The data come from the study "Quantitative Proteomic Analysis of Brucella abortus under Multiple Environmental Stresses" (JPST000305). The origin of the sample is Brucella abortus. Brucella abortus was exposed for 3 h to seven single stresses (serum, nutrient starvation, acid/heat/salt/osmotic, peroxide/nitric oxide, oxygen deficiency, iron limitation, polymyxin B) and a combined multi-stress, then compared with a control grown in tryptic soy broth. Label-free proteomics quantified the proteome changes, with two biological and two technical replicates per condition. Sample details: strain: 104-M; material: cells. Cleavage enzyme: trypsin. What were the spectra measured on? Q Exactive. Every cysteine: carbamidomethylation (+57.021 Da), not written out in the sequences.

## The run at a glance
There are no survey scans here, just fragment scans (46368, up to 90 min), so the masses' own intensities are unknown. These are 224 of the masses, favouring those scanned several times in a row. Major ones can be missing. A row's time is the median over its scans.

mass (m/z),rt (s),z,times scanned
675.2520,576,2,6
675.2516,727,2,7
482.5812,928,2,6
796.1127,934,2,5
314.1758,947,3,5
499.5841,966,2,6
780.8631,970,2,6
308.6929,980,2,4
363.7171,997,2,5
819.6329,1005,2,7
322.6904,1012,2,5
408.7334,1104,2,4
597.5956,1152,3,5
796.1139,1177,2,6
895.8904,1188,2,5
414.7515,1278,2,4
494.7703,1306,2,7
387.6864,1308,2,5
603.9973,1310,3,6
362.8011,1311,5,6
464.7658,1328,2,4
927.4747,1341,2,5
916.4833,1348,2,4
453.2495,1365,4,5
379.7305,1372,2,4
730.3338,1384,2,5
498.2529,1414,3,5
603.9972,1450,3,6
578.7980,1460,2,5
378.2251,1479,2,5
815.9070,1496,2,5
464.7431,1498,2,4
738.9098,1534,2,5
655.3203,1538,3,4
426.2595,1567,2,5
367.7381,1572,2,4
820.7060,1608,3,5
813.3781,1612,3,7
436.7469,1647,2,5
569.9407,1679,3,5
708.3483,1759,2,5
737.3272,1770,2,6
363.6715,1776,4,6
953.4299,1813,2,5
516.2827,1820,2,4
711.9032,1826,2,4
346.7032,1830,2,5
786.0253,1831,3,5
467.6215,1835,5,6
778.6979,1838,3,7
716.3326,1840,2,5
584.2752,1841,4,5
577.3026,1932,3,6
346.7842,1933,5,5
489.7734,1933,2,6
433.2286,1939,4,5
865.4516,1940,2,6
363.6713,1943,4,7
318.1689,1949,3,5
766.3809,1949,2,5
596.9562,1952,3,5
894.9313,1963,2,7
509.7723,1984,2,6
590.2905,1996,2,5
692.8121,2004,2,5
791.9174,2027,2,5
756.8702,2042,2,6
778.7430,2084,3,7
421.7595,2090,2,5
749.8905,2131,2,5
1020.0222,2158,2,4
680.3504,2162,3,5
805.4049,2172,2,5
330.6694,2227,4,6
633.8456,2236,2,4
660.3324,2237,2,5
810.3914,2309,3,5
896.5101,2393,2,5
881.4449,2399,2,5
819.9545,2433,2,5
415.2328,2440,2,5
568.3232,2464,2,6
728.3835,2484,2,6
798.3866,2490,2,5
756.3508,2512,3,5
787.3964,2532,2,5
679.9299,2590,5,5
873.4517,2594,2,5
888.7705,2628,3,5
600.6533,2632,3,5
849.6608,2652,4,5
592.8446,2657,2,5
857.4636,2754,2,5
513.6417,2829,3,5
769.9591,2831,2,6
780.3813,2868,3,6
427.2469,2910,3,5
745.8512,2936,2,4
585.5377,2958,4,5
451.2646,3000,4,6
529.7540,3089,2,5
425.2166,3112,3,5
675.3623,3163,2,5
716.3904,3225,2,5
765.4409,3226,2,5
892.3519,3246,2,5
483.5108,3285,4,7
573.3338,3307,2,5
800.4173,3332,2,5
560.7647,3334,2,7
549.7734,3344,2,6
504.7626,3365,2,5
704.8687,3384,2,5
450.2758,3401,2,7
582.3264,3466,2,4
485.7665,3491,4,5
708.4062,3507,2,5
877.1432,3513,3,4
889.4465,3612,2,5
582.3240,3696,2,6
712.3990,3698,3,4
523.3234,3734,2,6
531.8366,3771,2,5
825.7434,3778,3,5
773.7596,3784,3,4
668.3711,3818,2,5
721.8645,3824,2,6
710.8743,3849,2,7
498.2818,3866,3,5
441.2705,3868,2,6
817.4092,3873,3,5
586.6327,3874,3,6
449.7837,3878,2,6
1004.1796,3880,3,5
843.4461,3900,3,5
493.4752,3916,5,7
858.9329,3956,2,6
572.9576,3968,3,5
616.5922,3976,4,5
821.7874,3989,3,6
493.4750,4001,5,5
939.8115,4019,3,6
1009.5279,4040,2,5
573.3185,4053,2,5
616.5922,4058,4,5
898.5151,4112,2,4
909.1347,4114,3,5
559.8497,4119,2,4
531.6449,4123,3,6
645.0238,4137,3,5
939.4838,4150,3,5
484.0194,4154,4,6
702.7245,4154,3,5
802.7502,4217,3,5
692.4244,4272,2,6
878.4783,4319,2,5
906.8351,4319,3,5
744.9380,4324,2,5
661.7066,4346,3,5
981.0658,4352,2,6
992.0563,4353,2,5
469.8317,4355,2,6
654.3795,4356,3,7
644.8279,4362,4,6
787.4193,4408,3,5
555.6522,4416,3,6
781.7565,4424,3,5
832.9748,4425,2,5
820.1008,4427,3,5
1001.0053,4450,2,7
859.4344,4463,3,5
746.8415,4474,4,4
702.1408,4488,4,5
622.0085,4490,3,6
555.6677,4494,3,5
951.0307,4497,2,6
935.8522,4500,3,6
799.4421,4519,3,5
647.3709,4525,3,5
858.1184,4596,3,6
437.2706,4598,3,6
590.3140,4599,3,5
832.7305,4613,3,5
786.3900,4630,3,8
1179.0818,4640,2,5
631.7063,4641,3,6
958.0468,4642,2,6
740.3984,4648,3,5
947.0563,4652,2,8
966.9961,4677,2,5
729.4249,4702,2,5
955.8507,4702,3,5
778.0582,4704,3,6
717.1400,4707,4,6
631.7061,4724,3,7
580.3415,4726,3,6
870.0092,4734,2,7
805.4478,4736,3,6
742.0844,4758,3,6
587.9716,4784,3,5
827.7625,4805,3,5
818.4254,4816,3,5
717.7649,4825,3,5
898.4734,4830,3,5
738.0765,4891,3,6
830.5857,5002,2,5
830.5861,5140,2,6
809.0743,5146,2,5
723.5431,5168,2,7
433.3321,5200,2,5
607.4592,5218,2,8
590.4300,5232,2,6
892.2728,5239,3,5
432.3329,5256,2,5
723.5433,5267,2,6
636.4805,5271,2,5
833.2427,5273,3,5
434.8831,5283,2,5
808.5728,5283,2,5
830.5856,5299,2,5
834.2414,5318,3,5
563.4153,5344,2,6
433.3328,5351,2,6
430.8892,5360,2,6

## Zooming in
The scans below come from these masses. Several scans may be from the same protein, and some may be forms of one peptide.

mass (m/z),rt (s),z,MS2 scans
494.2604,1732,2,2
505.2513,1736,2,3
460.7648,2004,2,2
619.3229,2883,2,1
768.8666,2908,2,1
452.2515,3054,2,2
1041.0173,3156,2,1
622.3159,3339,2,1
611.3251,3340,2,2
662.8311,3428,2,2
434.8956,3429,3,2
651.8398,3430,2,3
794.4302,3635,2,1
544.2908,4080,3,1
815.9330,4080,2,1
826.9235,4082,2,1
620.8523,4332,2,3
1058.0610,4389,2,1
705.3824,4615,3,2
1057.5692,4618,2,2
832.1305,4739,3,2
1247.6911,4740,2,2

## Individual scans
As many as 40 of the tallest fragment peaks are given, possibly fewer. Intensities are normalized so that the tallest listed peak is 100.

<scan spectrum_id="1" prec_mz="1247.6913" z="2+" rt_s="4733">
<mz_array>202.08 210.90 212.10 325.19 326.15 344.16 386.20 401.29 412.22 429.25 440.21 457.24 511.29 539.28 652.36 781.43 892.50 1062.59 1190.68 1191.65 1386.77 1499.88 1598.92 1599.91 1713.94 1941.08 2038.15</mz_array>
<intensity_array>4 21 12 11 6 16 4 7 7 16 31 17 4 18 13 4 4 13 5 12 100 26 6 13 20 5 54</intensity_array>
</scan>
Top hit: AASNIPNIDVLPVQGINVYDILR [90%]
Source protein: Large ribosomal subunit protein uL4 (rplD, Q57CQ9)
Matched peaks: 202.08 = internal SN; 212.10 = b3-H2O; 325.19 = internal NIP; 326.15 = b4-H2O; 344.16 = b4; 386.20 = internal ASNI; 401.29 = y3; 412.22 = internal SNIP; 429.25 = a5; 440.21 = b5-NH3; 457.24 = b5; 539.28 = internal PNIDV; 652.36 = internal PNIDVL; 781.43 = b8; 892.50 = y7; 1062.59 = y9; 1386.77 = y12; 1499.88 = y13; 1598.92 = y14; 1713.94 = y15; 1941.08 = y17; 2038.15 = y18

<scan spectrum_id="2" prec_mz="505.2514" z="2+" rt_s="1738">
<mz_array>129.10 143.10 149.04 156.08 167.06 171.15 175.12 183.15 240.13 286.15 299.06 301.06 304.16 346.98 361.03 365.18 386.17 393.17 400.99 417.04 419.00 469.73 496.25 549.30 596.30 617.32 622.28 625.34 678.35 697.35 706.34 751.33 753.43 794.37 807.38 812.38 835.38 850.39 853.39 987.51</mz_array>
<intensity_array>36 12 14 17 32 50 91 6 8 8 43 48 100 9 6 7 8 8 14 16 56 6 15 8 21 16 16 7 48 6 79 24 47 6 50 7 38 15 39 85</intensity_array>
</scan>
Top hit: AAVEALEER + a sodium ion in place of a proton (+21.982 Da) (site open) [60%]; else none of these [40%]
Source protein: Large ribosomal subunit protein uL4 (rplD, Q57CQ9), if the peptide is right
Matched peaks: 175.12 = y1; 286.15 = y2-H2O; 304.16 = y2; 393.17 = b4; 469.73 = y8++; 496.25 = parent-H2O++; 617.32 = y5; 678.35 = a7; 706.34 = b7; 751.33 = y6-NH3; 807.38 = a8; 835.38 = b8; 850.39 = y7-NH3

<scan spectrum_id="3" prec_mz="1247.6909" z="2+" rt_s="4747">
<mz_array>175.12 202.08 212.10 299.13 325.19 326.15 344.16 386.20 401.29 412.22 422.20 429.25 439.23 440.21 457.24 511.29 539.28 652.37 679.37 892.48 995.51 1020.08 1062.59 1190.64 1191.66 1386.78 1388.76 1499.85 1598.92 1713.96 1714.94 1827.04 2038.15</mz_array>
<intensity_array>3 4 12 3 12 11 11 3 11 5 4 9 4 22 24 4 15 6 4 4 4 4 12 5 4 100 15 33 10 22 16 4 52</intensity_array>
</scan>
Same precursor as scan 1 and at about the same time. The peaks in common include scan 1's y3, y7, y9, y12, y13, y14, y15 and y18.
Top hit: AASNIPNIDVLPVQGINVYDILR [99%]
Source protein: Large ribosomal subunit protein uL4 (rplD, Q57CQ9)
Matched peaks: 175.12 = y1; 202.08 = internal SN; 212.10 = b3-H2O; 325.19 = internal NIP; 326.15 = b4-H2O; 344.16 = b4; 386.20 = internal ASNI; 401.29 = y3; 412.22 = internal SNIP; 429.25 = a5; 439.23 = b5-H2O; 440.21 = b5-NH3; 457.24 = b5; 539.28 = internal PNIDV; 652.37 = internal PNIDVL; 679.37 = y5; 892.48 = y7; 995.51 = b10; 1062.59 = y9; 1190.64 = y10; 1386.78 = y12; 1499.85 = y13; 1598.92 = y14; 1713.96 = y15; 1827.04 = y16; 2038.15 = y18

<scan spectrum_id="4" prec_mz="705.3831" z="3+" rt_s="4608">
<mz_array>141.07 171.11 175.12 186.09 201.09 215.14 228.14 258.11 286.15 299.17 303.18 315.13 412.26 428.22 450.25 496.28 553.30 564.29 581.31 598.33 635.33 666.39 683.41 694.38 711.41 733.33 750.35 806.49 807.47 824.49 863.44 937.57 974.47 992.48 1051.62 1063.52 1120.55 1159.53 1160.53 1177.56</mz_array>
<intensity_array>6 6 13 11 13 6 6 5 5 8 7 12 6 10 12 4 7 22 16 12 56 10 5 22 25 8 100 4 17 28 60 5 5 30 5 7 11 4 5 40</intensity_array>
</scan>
Top hit: LGLENALLIGGAEIDANFQR [99%]
Source protein: Large ribosomal subunit protein uL4 (rplD, Q57CQ9)
Matched peaks: 171.11 = b2; 175.12 = y1; 186.09 = internal NA; 201.09 = internal AE; 228.14 = internal IGG; 258.11 = internal GAE; 286.15 = y2-NH3; 299.17 = internal NAL; 303.18 = y2; 315.13 = internal ENA; 412.26 = internal NALL; 428.22 = internal LENA; 450.25 = y3; 564.29 = y4; 598.33 = b6; 635.33 = y5; 683.41 = a7; 694.38 = b7-NH3; 711.41 = b7; 733.33 = y6-NH3; 750.35 = y6; 807.47 = b8-NH3; 824.49 = b8; 863.44 = y7; 937.57 = b9; 974.47 = y8-H2O; 992.48 = y8; 1051.62 = b11; 1063.52 = y9; 1120.55 = y10; 1160.53 = y11-NH3; 1177.56 = y11

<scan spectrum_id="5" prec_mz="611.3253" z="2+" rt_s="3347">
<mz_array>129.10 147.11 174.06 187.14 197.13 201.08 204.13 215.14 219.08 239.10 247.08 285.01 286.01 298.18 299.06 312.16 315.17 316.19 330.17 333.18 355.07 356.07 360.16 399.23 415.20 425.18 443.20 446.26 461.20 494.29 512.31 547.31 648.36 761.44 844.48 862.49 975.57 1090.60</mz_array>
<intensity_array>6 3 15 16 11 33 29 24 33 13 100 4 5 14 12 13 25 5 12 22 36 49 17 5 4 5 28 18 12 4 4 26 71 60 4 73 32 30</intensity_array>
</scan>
Top hit: MDLTITTLEGK [99%]
Source protein: Large ribosomal subunit protein uL4 (rplD, Q57CQ9)
Matched peaks: 129.10 = y1-H2O; 147.11 = y1; 187.14 = internal LT-CO; 197.13 = internal LT-H2O; 204.13 = y2; 215.14 = internal LT; 219.08 = a2; 247.08 = b2; 298.18 = internal TIT-H2O; 312.16 = internal DLT-H2O; 315.17 = y3-H2O; 316.19 = internal TIT; 330.17 = internal DLT; 333.18 = y3; 360.16 = b3; 443.20 = b4-H2O; 446.26 = y4; 461.20 = b4; 547.31 = y5; 648.36 = y6; 761.44 = y7; 844.48 = y8-H2O; 862.49 = y8; 975.57 = y9; 1090.60 = y10

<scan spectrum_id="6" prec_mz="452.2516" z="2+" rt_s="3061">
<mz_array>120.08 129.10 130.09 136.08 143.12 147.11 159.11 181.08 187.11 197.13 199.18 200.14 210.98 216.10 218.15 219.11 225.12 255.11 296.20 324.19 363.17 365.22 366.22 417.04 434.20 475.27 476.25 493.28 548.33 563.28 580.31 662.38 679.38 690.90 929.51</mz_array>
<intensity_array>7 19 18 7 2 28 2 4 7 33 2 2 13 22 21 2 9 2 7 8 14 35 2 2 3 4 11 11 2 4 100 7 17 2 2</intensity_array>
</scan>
Top hit: [Gln->pyro-Glu]-QLVSQFAK [99%]
Source protein: Large ribosomal subunit protein uL4 (rplD, Q57CQ9)
Matched peaks: 120.08 = Imm-F; 130.09 = y1-NH3; 147.11 = y1; 159.11 = internal VS-CO; 187.11 = internal VS; 197.13 = a2; 200.14 = y2-H2O; 216.10 = internal SQ; 218.15 = y2; 219.11 = internal FA; 225.12 = b2; 296.20 = a3; 324.19 = b3; 363.17 = internal SQF; 365.22 = y3; 434.20 = internal SQFA; 475.27 = y4-H2O; 476.25 = y4-NH3; 493.28 = y4; 563.28 = y5-NH3; 580.31 = y5; 679.38 = y6

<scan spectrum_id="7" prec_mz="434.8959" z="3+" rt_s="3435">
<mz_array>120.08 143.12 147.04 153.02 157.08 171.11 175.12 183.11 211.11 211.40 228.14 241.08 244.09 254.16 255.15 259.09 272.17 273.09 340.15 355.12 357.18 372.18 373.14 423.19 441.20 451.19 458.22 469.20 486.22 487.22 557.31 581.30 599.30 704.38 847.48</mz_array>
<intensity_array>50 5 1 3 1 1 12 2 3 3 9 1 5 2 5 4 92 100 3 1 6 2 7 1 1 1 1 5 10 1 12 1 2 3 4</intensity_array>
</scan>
Top hit: LNEEIFGLDPR [99%]
Source protein: Large ribosomal subunit protein uL4 (rplD, Q57CQ9)
Matched peaks: 120.08 = Imm-F; 143.12 = internal GL-CO; 171.11 = internal GL; 175.12 = y1; 211.11 = b2-NH3; 228.14 = b2; 241.08 = internal EE-H2O; 244.09 = internal NE; 254.16 = y2-H2O; 255.15 = y2-NH3; 259.09 = internal EE; 272.17 = y2; 340.15 = b3-NH3; 355.12 = internal NEE-H2O; 357.18 = b3; 372.18 = internal EEI; 373.14 = internal NEE; 458.22 = a4; 469.20 = b4-NH3; 486.22 = b4; 557.31 = y5; 599.30 = b5; 704.38 = y6

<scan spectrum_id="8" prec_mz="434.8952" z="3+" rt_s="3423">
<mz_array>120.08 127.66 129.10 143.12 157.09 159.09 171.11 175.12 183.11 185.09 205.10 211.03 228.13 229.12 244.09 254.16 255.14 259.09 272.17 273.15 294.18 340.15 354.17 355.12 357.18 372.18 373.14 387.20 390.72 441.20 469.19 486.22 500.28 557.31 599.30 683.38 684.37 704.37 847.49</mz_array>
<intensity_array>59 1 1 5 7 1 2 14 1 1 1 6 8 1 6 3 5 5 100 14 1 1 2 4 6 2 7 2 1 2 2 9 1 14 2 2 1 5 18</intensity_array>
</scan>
Same precursor as scan 7 and at about the same time. Recurring here: scan 7's b2, b3, b4, b5, y1, y2, y5 and y6.
Top hit: LNEEIFGLDPR [99%]
Source protein: Large ribosomal subunit protein uL4 (rplD, Q57CQ9)
Matched peaks: 120.08 = Imm-F; 143.12 = internal GL-CO; 171.11 = internal GL; 175.12 = y1; 205.10 = internal FG; 228.13 = b2; 229.12 = internal LD; 244.09 = internal NE; 254.16 = y2-H2O; 255.14 = y2-NH3; 259.09 = internal EE; 272.17 = y2; 340.15 = b3-NH3; 354.17 = internal EEI-H2O; 355.12 = internal NEE-H2O; 357.18 = b3; 372.18 = internal EEI; 373.14 = internal NEE; 387.20 = y3; 469.19 = b4-NH3; 486.22 = b4; 500.28 = y4; 557.31 = y5; 599.30 = b5; 704.37 = y6

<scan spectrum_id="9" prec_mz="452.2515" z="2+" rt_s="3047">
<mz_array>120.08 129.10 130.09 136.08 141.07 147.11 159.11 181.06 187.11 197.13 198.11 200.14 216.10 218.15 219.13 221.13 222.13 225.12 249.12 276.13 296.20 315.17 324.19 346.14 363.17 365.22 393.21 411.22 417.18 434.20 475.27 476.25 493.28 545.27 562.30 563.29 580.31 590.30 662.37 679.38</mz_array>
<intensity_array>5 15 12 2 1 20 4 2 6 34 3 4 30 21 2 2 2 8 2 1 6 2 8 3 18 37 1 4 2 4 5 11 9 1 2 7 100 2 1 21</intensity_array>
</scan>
The same precursor as scan 6 and at about the same time. Shared peaks include that scan's b2, b3, y1, y2, y3, y4, y5 and y6.
Top hit: [Gln->pyro-Glu]-QLVSQFAK [99%]
Source protein: Large ribosomal subunit protein uL4 (rplD, Q57CQ9)
Matched peaks: 120.08 = Imm-F; 130.09 = y1-NH3; 147.11 = y1; 159.11 = internal VS-CO; 187.11 = internal VS; 197.13 = a2; 200.14 = y2-H2O; 216.10 = internal SQ; 218.15 = y2; 225.12 = b2; 276.13 = internal QF; 296.20 = a3; 315.17 = internal VSQ; 324.19 = b3; 363.17 = internal SQF; 365.22 = y3; 393.21 = b4-H2O; 411.22 = b4; 434.20 = internal SQFA; 475.27 = y4-H2O; 476.25 = y4-NH3; 493.28 = y4; 562.30 = y5-H2O; 563.29 = y5-NH3; 580.31 = y5; 679.38 = y6

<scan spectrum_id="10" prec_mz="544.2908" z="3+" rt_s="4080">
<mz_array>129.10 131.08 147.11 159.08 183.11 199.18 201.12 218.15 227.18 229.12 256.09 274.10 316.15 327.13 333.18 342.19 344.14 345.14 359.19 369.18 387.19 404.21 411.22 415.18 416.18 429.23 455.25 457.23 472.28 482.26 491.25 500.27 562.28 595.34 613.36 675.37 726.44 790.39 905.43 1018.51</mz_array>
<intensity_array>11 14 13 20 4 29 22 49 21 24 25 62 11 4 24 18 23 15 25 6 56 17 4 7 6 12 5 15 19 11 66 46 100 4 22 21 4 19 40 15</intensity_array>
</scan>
Top hit: ASDLIIIDDLASADAK [99%]
Source protein: Large ribosomal subunit protein uL4 (rplD, Q57CQ9)
Matched peaks: 129.10 = y1-H2O; 131.08 = a2; 147.11 = y1; 159.08 = b2; 199.18 = internal LI-CO; 201.12 = y2-NH3; 218.15 = y2; 227.18 = internal LI; 229.12 = internal DL; 256.09 = b3-H2O; 274.10 = b3; 316.15 = y3-NH3; 333.18 = y3; 344.14 = internal IDD; 345.14 = internal ASAD; 359.19 = a4; 369.18 = b4-H2O; 387.19 = b4; 404.21 = y4; 415.18 = internal DDLA; 429.23 = internal SDLI; 457.23 = internal IIDD; 472.28 = a5; 482.26 = b5-H2O; 491.25 = y5; 500.27 = b5; 562.28 = y6; 595.34 = b6-H2O; 613.36 = b6; 675.37 = y7; 726.44 = b7; 790.39 = y8; 905.43 = y9; 1018.51 = y10

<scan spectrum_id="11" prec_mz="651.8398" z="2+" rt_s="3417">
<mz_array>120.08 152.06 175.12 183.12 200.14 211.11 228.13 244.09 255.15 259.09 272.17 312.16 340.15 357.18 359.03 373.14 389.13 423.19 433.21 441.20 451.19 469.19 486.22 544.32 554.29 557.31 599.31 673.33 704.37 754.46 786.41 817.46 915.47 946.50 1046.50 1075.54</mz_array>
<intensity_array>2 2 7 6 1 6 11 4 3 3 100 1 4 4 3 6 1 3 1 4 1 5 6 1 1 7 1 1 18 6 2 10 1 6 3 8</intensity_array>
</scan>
Same neutral mass as scan 7, in a different charge state and at about the same time. The peaks in common include scan 7's b2, b3, b4, b5, y1, y2, y5 and y6.
Top hit: LNEEIFGLDPR [99%]
Source protein: Large ribosomal subunit protein uL4 (rplD, Q57CQ9)
Matched peaks: 120.08 = Imm-F; 175.12 = y1; 200.14 = a2; 211.11 = b2-NH3; 228.13 = b2; 244.09 = internal NE; 255.15 = y2-NH3; 259.09 = internal EE; 272.17 = y2; 340.15 = b3-NH3; 357.18 = b3; 373.14 = internal NEE; 433.21 = internal FGLD; 469.19 = b4-NH3; 486.22 = b4; 557.31 = y5; 599.31 = b5; 704.37 = y6; 817.46 = y7; 946.50 = y8; 1075.54 = y9

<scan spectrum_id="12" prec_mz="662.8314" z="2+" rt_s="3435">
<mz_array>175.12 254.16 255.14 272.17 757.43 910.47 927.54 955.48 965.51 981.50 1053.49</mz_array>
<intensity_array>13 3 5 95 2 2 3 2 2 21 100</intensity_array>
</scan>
Top hit: no peptide assigned

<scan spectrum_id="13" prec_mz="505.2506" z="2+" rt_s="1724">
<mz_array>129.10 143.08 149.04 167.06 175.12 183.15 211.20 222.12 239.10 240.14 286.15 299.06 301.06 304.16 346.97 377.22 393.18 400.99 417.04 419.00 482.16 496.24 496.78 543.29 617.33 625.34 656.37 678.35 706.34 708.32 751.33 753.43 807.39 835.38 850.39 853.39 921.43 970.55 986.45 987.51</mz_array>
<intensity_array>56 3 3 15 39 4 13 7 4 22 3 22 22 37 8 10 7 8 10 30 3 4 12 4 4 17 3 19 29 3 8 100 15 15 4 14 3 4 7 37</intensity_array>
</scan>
Top hit: AAVEALEER + a sodium ion in place of a proton (+21.982 Da) (site open) [90%]
Source protein: Large ribosomal subunit protein uL4 (rplD, Q57CQ9)
Matched peaks: 143.08 = b2; 175.12 = y1; 286.15 = y2-H2O; 304.16 = y2; 393.18 = b4; 496.24 = parent-H2O++; 617.33 = y5; 678.35 = a7; 706.34 = b7; 751.33 = y6-NH3; 807.39 = a8; 835.38 = b8; 850.39 = y7-NH3; 921.43 = y8-NH3

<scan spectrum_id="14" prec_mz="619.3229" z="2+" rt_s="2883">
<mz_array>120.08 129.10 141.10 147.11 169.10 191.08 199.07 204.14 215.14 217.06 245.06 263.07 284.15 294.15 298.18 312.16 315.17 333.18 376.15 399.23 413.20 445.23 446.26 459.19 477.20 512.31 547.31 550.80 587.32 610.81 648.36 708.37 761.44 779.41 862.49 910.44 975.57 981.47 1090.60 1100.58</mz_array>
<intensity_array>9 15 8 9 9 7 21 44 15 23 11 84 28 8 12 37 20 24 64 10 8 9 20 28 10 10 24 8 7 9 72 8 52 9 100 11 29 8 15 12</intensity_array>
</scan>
Against scan 5, the neutral mass is about 16.00 Da heavier. The peaks in common include that scan's y3, y4, y5, y6, y7, y8, y9 and y10. Moved by the same mass: scan 5's b2 to 263.07, b3 to 376.15, b4 to 477.20.
Top hit: M[Oxidation]DLTITTLEGK [99%]
Source protein: Large ribosomal subunit protein uL4 (rplD, Q57CQ9)
Matched peaks: 129.10 = y1-H2O; 147.11 = y1; 199.07 = b2-CH4SO; 204.14 = y2; 215.14 = internal LT; 245.06 = b2-H2O; 263.07 = b2; 312.16 = b3-CH4SO; 315.17 = y3-H2O; 333.18 = y3; 376.15 = b3; 413.20 = b4-CH4SO; 445.23 = internal TTLE; 446.26 = y4; 459.19 = b4-H2O; 477.20 = b4; 547.31 = y5; 587.32 = parent-CH4SO++; 610.81 = parent-NH3++; 648.36 = y6; 761.44 = y7; 862.49 = y8; 975.57 = y9; 1090.60 = y10

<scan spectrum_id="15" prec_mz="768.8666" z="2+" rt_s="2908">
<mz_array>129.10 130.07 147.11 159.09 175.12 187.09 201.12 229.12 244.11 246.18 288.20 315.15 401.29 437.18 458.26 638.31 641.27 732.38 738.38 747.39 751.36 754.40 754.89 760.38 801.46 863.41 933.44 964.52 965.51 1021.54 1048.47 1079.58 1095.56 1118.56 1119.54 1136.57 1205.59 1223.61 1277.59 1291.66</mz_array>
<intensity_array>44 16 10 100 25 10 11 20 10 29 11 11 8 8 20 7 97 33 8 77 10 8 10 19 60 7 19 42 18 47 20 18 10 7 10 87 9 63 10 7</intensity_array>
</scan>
Top hit: no peptide assigned

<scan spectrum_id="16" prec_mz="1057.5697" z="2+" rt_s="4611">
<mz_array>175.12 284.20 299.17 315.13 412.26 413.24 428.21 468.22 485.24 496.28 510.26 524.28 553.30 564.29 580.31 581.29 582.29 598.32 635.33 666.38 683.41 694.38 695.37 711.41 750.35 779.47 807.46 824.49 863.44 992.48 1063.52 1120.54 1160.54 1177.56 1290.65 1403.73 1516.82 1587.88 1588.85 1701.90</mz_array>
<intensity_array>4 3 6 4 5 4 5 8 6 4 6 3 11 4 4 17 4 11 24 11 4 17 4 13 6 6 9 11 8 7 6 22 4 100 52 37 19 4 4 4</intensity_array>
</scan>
The same neutral mass as scan 4, at another charge and at about the same time. Shared peaks include scan 4's y4, y5, y6, y7, y8, y9, y10 and y11.
Top hit: LGLENALLIGGAEIDANFQR [99%]
Source protein: Large ribosomal subunit protein uL4 (rplD, Q57CQ9)
Matched peaks: 175.12 = y1; 284.20 = b3; 299.17 = internal NAL; 315.13 = internal ENA; 412.26 = internal NALL; 413.24 = b4; 428.21 = internal LENA; 510.26 = b5-NH3; 564.29 = y4; 580.31 = b6-H2O; 581.29 = b6-NH3; 598.32 = b6; 635.33 = y5; 683.41 = a7; 694.38 = b7-NH3; 711.41 = b7; 750.35 = y6; 807.46 = b8-NH3; 824.49 = b8; 863.44 = y7; 992.48 = y8; 1063.52 = y9; 1120.54 = y10; 1160.54 = y11-NH3; 1177.56 = y11; 1290.65 = y12; 1403.73 = y13; 1516.82 = y14; 1701.90 = y16

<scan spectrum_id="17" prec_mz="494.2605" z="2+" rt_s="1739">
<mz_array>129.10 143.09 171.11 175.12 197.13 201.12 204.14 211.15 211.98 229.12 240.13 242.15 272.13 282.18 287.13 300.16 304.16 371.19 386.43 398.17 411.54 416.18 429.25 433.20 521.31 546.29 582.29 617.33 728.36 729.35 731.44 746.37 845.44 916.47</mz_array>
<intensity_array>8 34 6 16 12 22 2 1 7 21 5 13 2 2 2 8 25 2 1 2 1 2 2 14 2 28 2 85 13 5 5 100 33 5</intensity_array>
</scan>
Against scan 13, the neutral mass is about 21.98 Da lighter. Recurring here: scan 13's y1, y2 and y5. Moved by the same mass: scan 13's b4 to 371.19.
Top hit: AAVEALEER [99%]
Source protein: Large ribosomal subunit protein uL4 (rplD, Q57CQ9)
Matched peaks: 171.11 = internal AV; 175.12 = y1; 229.12 = internal VE; 242.15 = b3; 287.13 = y2-NH3; 300.16 = internal AVE; 304.16 = y2; 371.19 = b4; 416.18 = y3-NH3; 433.20 = y3; 546.29 = y4; 617.33 = y5; 728.36 = y6-H2O; 729.35 = y6-NH3; 746.37 = y6; 845.44 = y7; 916.47 = y8

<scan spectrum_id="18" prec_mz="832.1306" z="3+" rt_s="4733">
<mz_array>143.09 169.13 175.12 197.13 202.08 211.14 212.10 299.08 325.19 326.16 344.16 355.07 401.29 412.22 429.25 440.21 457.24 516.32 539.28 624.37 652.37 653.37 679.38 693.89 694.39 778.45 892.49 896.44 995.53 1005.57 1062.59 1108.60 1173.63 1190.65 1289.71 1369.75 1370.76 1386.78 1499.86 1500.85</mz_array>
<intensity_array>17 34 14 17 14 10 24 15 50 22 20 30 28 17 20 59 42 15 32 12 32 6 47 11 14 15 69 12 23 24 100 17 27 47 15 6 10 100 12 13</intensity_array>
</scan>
The same neutral mass as scan 1, in a different charge state and at about the same time. Shared peaks include that scan's b4, b5, y3, y7, y9, y12 and y13.
Top hit: AASNIPNIDVLPVQGINVYDILR [99%]
Source protein: Large ribosomal subunit protein uL4 (rplD, Q57CQ9)
Matched peaks: 169.13 = internal PV-CO; 175.12 = y1; 197.13 = internal PV; 202.08 = internal SN; 211.14 = internal IP; 212.10 = b3-H2O; 325.19 = internal NIP; 344.16 = b4; 401.29 = y3; 412.22 = internal SNIP; 429.25 = a5; 440.21 = b5-NH3; 457.24 = b5; 516.32 = y4; 539.28 = internal PNIDV; 652.37 = internal PNIDVL; 679.38 = y5; 693.89 = y12++; 694.39 = y12++ iso1; 778.45 = y6; 892.49 = y7; 896.44 = b9; 995.53 = b10; 1005.57 = y8; 1062.59 = y9; 1108.60 = b11; 1173.63 = y10-NH3; 1190.65 = y10; 1289.71 = y11; 1369.75 = y12-NH3; 1370.76 = y12-NH3 iso1; 1386.78 = y12; 1499.86 = y13; 1500.85 = y13 iso1

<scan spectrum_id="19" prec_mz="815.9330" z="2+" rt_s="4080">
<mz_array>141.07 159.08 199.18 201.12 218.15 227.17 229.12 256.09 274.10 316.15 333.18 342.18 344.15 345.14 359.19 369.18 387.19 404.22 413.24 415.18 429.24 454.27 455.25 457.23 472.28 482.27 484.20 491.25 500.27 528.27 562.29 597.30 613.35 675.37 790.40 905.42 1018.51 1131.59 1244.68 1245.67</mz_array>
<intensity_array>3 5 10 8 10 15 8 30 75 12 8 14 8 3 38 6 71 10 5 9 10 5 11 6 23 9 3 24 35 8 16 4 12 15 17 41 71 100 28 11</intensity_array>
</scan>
Same neutral mass as scan 10, at another charge and at about the same time. Recurring here: scan 10's y3, y4, y5, y6, y7, y8, y9 and y10.
Top hit: ASDLIIIDDLASADAK [99%]
Source protein: Large ribosomal subunit protein uL4 (rplD, Q57CQ9)
Matched peaks: 141.07 = b2-H2O; 159.08 = b2; 201.12 = y2-NH3; 218.15 = y2; 229.12 = internal DL; 256.09 = b3-H2O; 274.10 = b3; 316.15 = y3-NH3; 333.18 = y3; 344.15 = internal IDD; 345.14 = internal ASAD; 359.19 = a4; 369.18 = b4-H2O; 387.19 = b4; 404.22 = y4; 415.18 = internal DDLA; 429.24 = internal SDLI; 457.23 = internal IIDD; 472.28 = a5; 482.27 = b5-H2O; 491.25 = y5; 500.27 = b5; 562.29 = y6; 675.37 = y7; 790.40 = y8; 905.42 = y9; 1018.51 = y10; 1131.59 = y11; 1244.68 = y12

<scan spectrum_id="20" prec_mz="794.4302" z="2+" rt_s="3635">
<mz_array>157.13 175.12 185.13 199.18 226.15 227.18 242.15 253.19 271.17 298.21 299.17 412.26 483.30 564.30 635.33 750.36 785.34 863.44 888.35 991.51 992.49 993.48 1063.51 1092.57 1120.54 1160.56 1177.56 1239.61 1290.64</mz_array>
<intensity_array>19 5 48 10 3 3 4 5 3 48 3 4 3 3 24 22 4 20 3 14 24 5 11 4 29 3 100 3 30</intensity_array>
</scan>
Relative to scan 16, this peptide measures about 526.28 Da lighter. Shared peaks include that scan's y5, y6, y7, y8, y9, y10, y11 and y12. Shifted by that mass: scan 16's b7 to 185.13 (b2 here), b8 to 298.21 (b3 here).
Top hit: ALLIGGAEIDANFQR [99%]
Source protein: Large ribosomal subunit protein uL4 (rplD, Q57CQ9)
Matched peaks: 157.13 = a2; 175.12 = y1; 185.13 = b2; 199.18 = internal LL-CO; 227.18 = internal LL; 298.21 = b3; 299.17 = internal IGGA; 564.30 = y4; 635.33 = y5; 750.36 = y6; 863.44 = y7; 992.49 = y8; 1063.51 = y9; 1120.54 = y10; 1160.56 = y11-NH3; 1177.56 = y11; 1290.64 = y12

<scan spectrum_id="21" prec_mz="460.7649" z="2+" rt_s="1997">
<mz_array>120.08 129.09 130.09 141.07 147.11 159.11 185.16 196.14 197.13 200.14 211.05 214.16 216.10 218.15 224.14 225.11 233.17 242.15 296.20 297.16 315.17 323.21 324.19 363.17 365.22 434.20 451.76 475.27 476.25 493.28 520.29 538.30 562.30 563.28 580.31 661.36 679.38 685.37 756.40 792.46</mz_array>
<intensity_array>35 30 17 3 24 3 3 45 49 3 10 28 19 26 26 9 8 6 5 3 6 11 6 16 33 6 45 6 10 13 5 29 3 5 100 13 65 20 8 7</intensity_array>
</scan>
Relative to scan 6, the neutral mass is about 17.03 Da heavier. The peaks in common include that scan's y1, y2, y3, y4, y5 and y6. Moved by the same mass: that scan's b2 to 242.15.
Top hit: QLVSQFAK [99%]
Source protein: Large ribosomal subunit protein uL4 (rplD, Q57CQ9)
Matched peaks: 120.08 = Imm-F; 130.09 = y1-NH3; 147.11 = y1; 200.14 = y2-H2O; 214.16 = a2; 216.10 = internal SQ; 218.15 = y2; 224.14 = b2-H2O; 242.15 = b2; 297.16 = internal VSQ-H2O; 315.17 = internal VSQ; 323.21 = b3-H2O; 324.19 = b3-NH3; 363.17 = internal SQF; 365.22 = y3; 434.20 = internal SQFA; 451.76 = parent-H2O++; 475.27 = y4-H2O; 476.25 = y4-NH3; 493.28 = y4; 538.30 = b5-H2O; 562.30 = y5-H2O; 563.28 = y5-NH3; 580.31 = y5; 679.38 = y6; 685.37 = b6-H2O; 756.40 = b7-H2O; 792.46 = y7

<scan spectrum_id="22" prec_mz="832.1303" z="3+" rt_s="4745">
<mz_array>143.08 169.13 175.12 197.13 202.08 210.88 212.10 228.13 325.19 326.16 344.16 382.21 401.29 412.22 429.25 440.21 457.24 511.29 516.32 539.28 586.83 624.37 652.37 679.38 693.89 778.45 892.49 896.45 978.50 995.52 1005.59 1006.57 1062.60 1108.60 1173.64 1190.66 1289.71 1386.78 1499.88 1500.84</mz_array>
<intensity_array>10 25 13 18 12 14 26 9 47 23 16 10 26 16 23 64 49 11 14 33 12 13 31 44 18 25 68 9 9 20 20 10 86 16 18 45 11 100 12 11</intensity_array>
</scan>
The same precursor as scan 18 and at about the same time. Shared peaks include that scan's y4, y5, y6, y7, y9, y10, y12 and y12++.
Top hit: AASNIPNIDVLPVQGINVYDILR [99%]
Source protein: Large ribosomal subunit protein uL4 (rplD, Q57CQ9)
Matched peaks: 143.08 = b2; 169.13 = internal PV-CO; 175.12 = y1; 197.13 = internal PV; 202.08 = internal SN; 212.10 = b3-H2O; 228.13 = internal NI; 325.19 = internal NIP; 344.16 = b4; 382.21 = internal PVQG; 401.29 = y3; 412.22 = internal SNIP; 429.25 = a5; 440.21 = b5-NH3; 457.24 = b5; 516.32 = y4; 539.28 = internal PNIDV; 586.83 = y10-H2O++; 652.37 = internal PNIDVL; 679.38 = y5; 693.89 = y12++; 778.45 = y6; 892.49 = y7; 896.45 = b9; 978.50 = b10-NH3; 995.52 = b10; 1062.60 = y9; 1108.60 = b11; 1173.64 = y10-NH3; 1190.66 = y10; 1386.78 = y12

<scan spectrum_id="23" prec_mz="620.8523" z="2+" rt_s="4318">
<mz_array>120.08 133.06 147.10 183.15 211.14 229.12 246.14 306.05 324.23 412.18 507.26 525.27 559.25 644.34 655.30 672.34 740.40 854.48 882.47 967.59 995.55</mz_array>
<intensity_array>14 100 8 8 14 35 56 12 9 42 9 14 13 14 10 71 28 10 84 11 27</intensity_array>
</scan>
Top hit: no reliable match

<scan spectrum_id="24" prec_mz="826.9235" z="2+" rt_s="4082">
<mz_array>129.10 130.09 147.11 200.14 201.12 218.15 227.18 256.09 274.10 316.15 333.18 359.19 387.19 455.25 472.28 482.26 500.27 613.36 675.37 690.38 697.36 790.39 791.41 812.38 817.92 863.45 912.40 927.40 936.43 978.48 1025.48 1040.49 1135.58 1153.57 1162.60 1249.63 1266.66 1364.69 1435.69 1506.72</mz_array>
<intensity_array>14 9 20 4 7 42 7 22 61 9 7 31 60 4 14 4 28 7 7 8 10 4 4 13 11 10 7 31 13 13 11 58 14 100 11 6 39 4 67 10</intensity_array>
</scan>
Compared with scan 19, the neutral mass is about 21.98 Da heavier. The peaks in common include that scan's b3, b4, b5, y2, y3, y7 and y8. Moved by the same mass: scan 19's y9 to 927.40, y10 to 1040.49, y11 to 1153.57, y12 to 1266.66.
Top hit: ASDLIIIDDLASADAK plus a sodium ion in place of a proton (+21.982 Da), site not determined [90%]
Source protein: Large ribosomal subunit protein uL4 (rplD, Q57CQ9)
Matched peaks: 129.10 = y1-H2O; 130.09 = y1-NH3; 147.11 = y1; 200.14 = y2-H2O; 201.12 = y2-NH3; 218.15 = y2; 227.18 = internal LI; 256.09 = b3-H2O; 274.10 = b3; 316.15 = y3-NH3; 333.18 = y3; 359.19 = a4; 387.19 = b4; 472.28 = a5; 482.26 = b5-H2O; 500.27 = b5; 613.36 = b6; 675.37 = y7; 690.38 = y13++; 790.39 = y8; 791.41 = y15++; 817.92 = parent-H2O++; 863.45 = b8; 927.40 = y9; 978.48 = b9; 1040.49 = y10; 1153.57 = y11; 1162.60 = b11; 1249.63 = b12; 1266.66 = y12; 1435.69 = b14; 1506.72 = b15

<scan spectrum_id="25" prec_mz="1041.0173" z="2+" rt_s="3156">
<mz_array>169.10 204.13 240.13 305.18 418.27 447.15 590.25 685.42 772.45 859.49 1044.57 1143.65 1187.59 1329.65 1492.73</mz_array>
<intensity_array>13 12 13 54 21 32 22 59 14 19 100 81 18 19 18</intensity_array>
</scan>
Top hit: not identified

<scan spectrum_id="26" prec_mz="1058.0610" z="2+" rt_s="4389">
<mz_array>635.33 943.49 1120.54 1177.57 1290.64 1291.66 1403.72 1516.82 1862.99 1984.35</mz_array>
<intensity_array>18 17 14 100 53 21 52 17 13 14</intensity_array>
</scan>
Compared with scan 4, this peptide measures about 0.98 Da heavier. The peaks in common include that scan's y5, y10 and y11.
Top hit: LGLEN[Deamidated]ALLIGGAEIDANFQR [90%]
Source protein: Large ribosomal subunit protein uL4 (rplD, Q57CQ9)
Matched peaks: 635.33 = y5; 1120.54 = y10; 1177.57 = y11; 1290.64 = y12; 1403.72 = y13; 1516.82 = y14

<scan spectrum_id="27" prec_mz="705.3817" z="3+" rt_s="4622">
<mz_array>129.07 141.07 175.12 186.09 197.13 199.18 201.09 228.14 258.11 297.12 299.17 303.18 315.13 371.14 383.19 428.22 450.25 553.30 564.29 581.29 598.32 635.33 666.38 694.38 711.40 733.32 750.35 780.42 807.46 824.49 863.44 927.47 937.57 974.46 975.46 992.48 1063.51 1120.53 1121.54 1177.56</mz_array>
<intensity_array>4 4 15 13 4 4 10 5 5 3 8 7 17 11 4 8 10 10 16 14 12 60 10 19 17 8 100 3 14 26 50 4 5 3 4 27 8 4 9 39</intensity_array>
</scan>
The same neutral mass as scan 16, in a different charge state and at about the same time. Recurring here: that scan's y4, y5, y6, y7, y8, y9, y10 and y11.
Top hit: LGLENALLIGGAEIDANFQR [99%]
Source protein: Large ribosomal subunit protein uL4 (rplD, Q57CQ9)
Matched peaks: 129.07 = internal GA; 175.12 = y1; 186.09 = internal NA; 201.09 = internal AE; 228.14 = internal IGG; 258.11 = internal GAE; 297.12 = internal ENA-H2O; 299.17 = internal NAL; 303.18 = y2; 315.13 = internal ENA; 428.22 = internal LENA; 450.25 = y3; 564.29 = y4; 581.29 = b6-NH3; 598.32 = b6; 635.33 = y5; 694.38 = b7-NH3; 711.40 = b7; 733.32 = y6-NH3; 750.35 = y6; 807.46 = b8-NH3; 824.49 = b8; 863.44 = y7; 937.57 = b9; 992.48 = y8; 1063.51 = y9; 1120.53 = y10; 1177.56 = y11

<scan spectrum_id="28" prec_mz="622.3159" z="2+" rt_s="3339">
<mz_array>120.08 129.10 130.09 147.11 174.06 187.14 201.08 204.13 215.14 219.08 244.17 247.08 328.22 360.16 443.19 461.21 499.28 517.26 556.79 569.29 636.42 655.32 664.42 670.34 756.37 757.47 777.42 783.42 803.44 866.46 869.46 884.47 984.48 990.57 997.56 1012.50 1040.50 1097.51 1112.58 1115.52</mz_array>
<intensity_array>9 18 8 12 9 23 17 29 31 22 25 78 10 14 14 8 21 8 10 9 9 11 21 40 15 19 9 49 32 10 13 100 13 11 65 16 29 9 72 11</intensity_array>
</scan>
Relative to scan 5, this peptide measures about 21.98 Da heavier. Recurring here: scan 5's b2, b3, b4, y1 and y2. Shifted by that mass: scan 5's y5 to 569.29, y6 to 670.34, y7 to 783.42, y8 to 884.47, y9 to 997.56.
Top hit: MDLTITTLEGK with a sodium ion in place of a proton (+21.982 Da); the site is not settled [90%]
Source protein: Large ribosomal subunit protein uL4 (rplD, Q57CQ9)
Matched peaks: 129.10 = y1-H2O; 130.09 = y1-NH3; 147.11 = y1; 204.13 = y2; 215.14 = internal LT; 219.08 = a2; 247.08 = b2; 328.22 = internal LTI; 360.16 = b3; 443.19 = b4-H2O; 461.21 = b4; 499.28 = y9++; 556.79 = y10++; 569.29 = y5; 670.34 = y6; 783.42 = y7; 866.46 = y8-H2O; 884.47 = y8; 997.56 = y9; 1012.50 = a9; 1040.50 = b9; 1097.51 = b10; 1112.58 = y10

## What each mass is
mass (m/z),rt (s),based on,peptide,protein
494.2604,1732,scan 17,AAVEALEER,rplD
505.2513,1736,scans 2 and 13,"AAVEALEER plus a sodium ion in place of a proton (+21.982 Da), site not determined",rplD
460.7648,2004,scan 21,QLVSQFAK,rplD
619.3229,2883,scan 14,M[Oxidation]DLTITTLEGK,rplD
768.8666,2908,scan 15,no label,-
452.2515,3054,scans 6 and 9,[Gln->pyro-Glu]-QLVSQFAK,rplD
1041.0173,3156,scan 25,no label,-
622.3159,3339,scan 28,MDLTITTLEGK with a sodium ion in place of a proton (+21.982 Da) (unlocalised),rplD
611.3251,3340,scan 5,MDLTITTLEGK,rplD
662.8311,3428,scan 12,no label,-
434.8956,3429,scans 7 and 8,LNEEIFGLDPR,rplD
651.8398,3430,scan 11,LNEEIFGLDPR,rplD
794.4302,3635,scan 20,ALLIGGAEIDANFQR,rplD
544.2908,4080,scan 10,ASDLIIIDDLASADAK,rplD
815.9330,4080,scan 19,ASDLIIIDDLASADAK,rplD
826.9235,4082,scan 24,ASDLIIIDDLASADAK with a sodium ion in place of a proton (+21.982 Da) (unlocalised),rplD
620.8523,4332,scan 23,no label,-
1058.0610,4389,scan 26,LGLEN[Deamidated]ALLIGGAEIDANFQR,rplD
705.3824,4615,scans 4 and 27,LGLENALLIGGAEIDANFQR,rplD
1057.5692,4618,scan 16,LGLENALLIGGAEIDANFQR,rplD
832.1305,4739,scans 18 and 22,AASNIPNIDVLPVQGINVYDILR,rplD
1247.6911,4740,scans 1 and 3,AASNIPNIDVLPVQGINVYDILR,rplD

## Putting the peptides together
- Scans 1, 3, 4, 5, 6, 7, 8, 9, 10, 11, 13, 14, 16, 17, 18, 19, 20, 21, 22, 24, 26, 27 and 28: 8 peptides of Large ribosomal subunit protein uL4 (rplD, Q57CQ9). These scans cover residues 1-11, 18-28, 119-134, 137-187 and 196-204 of its 206 residues. Scan 2 may belong here too.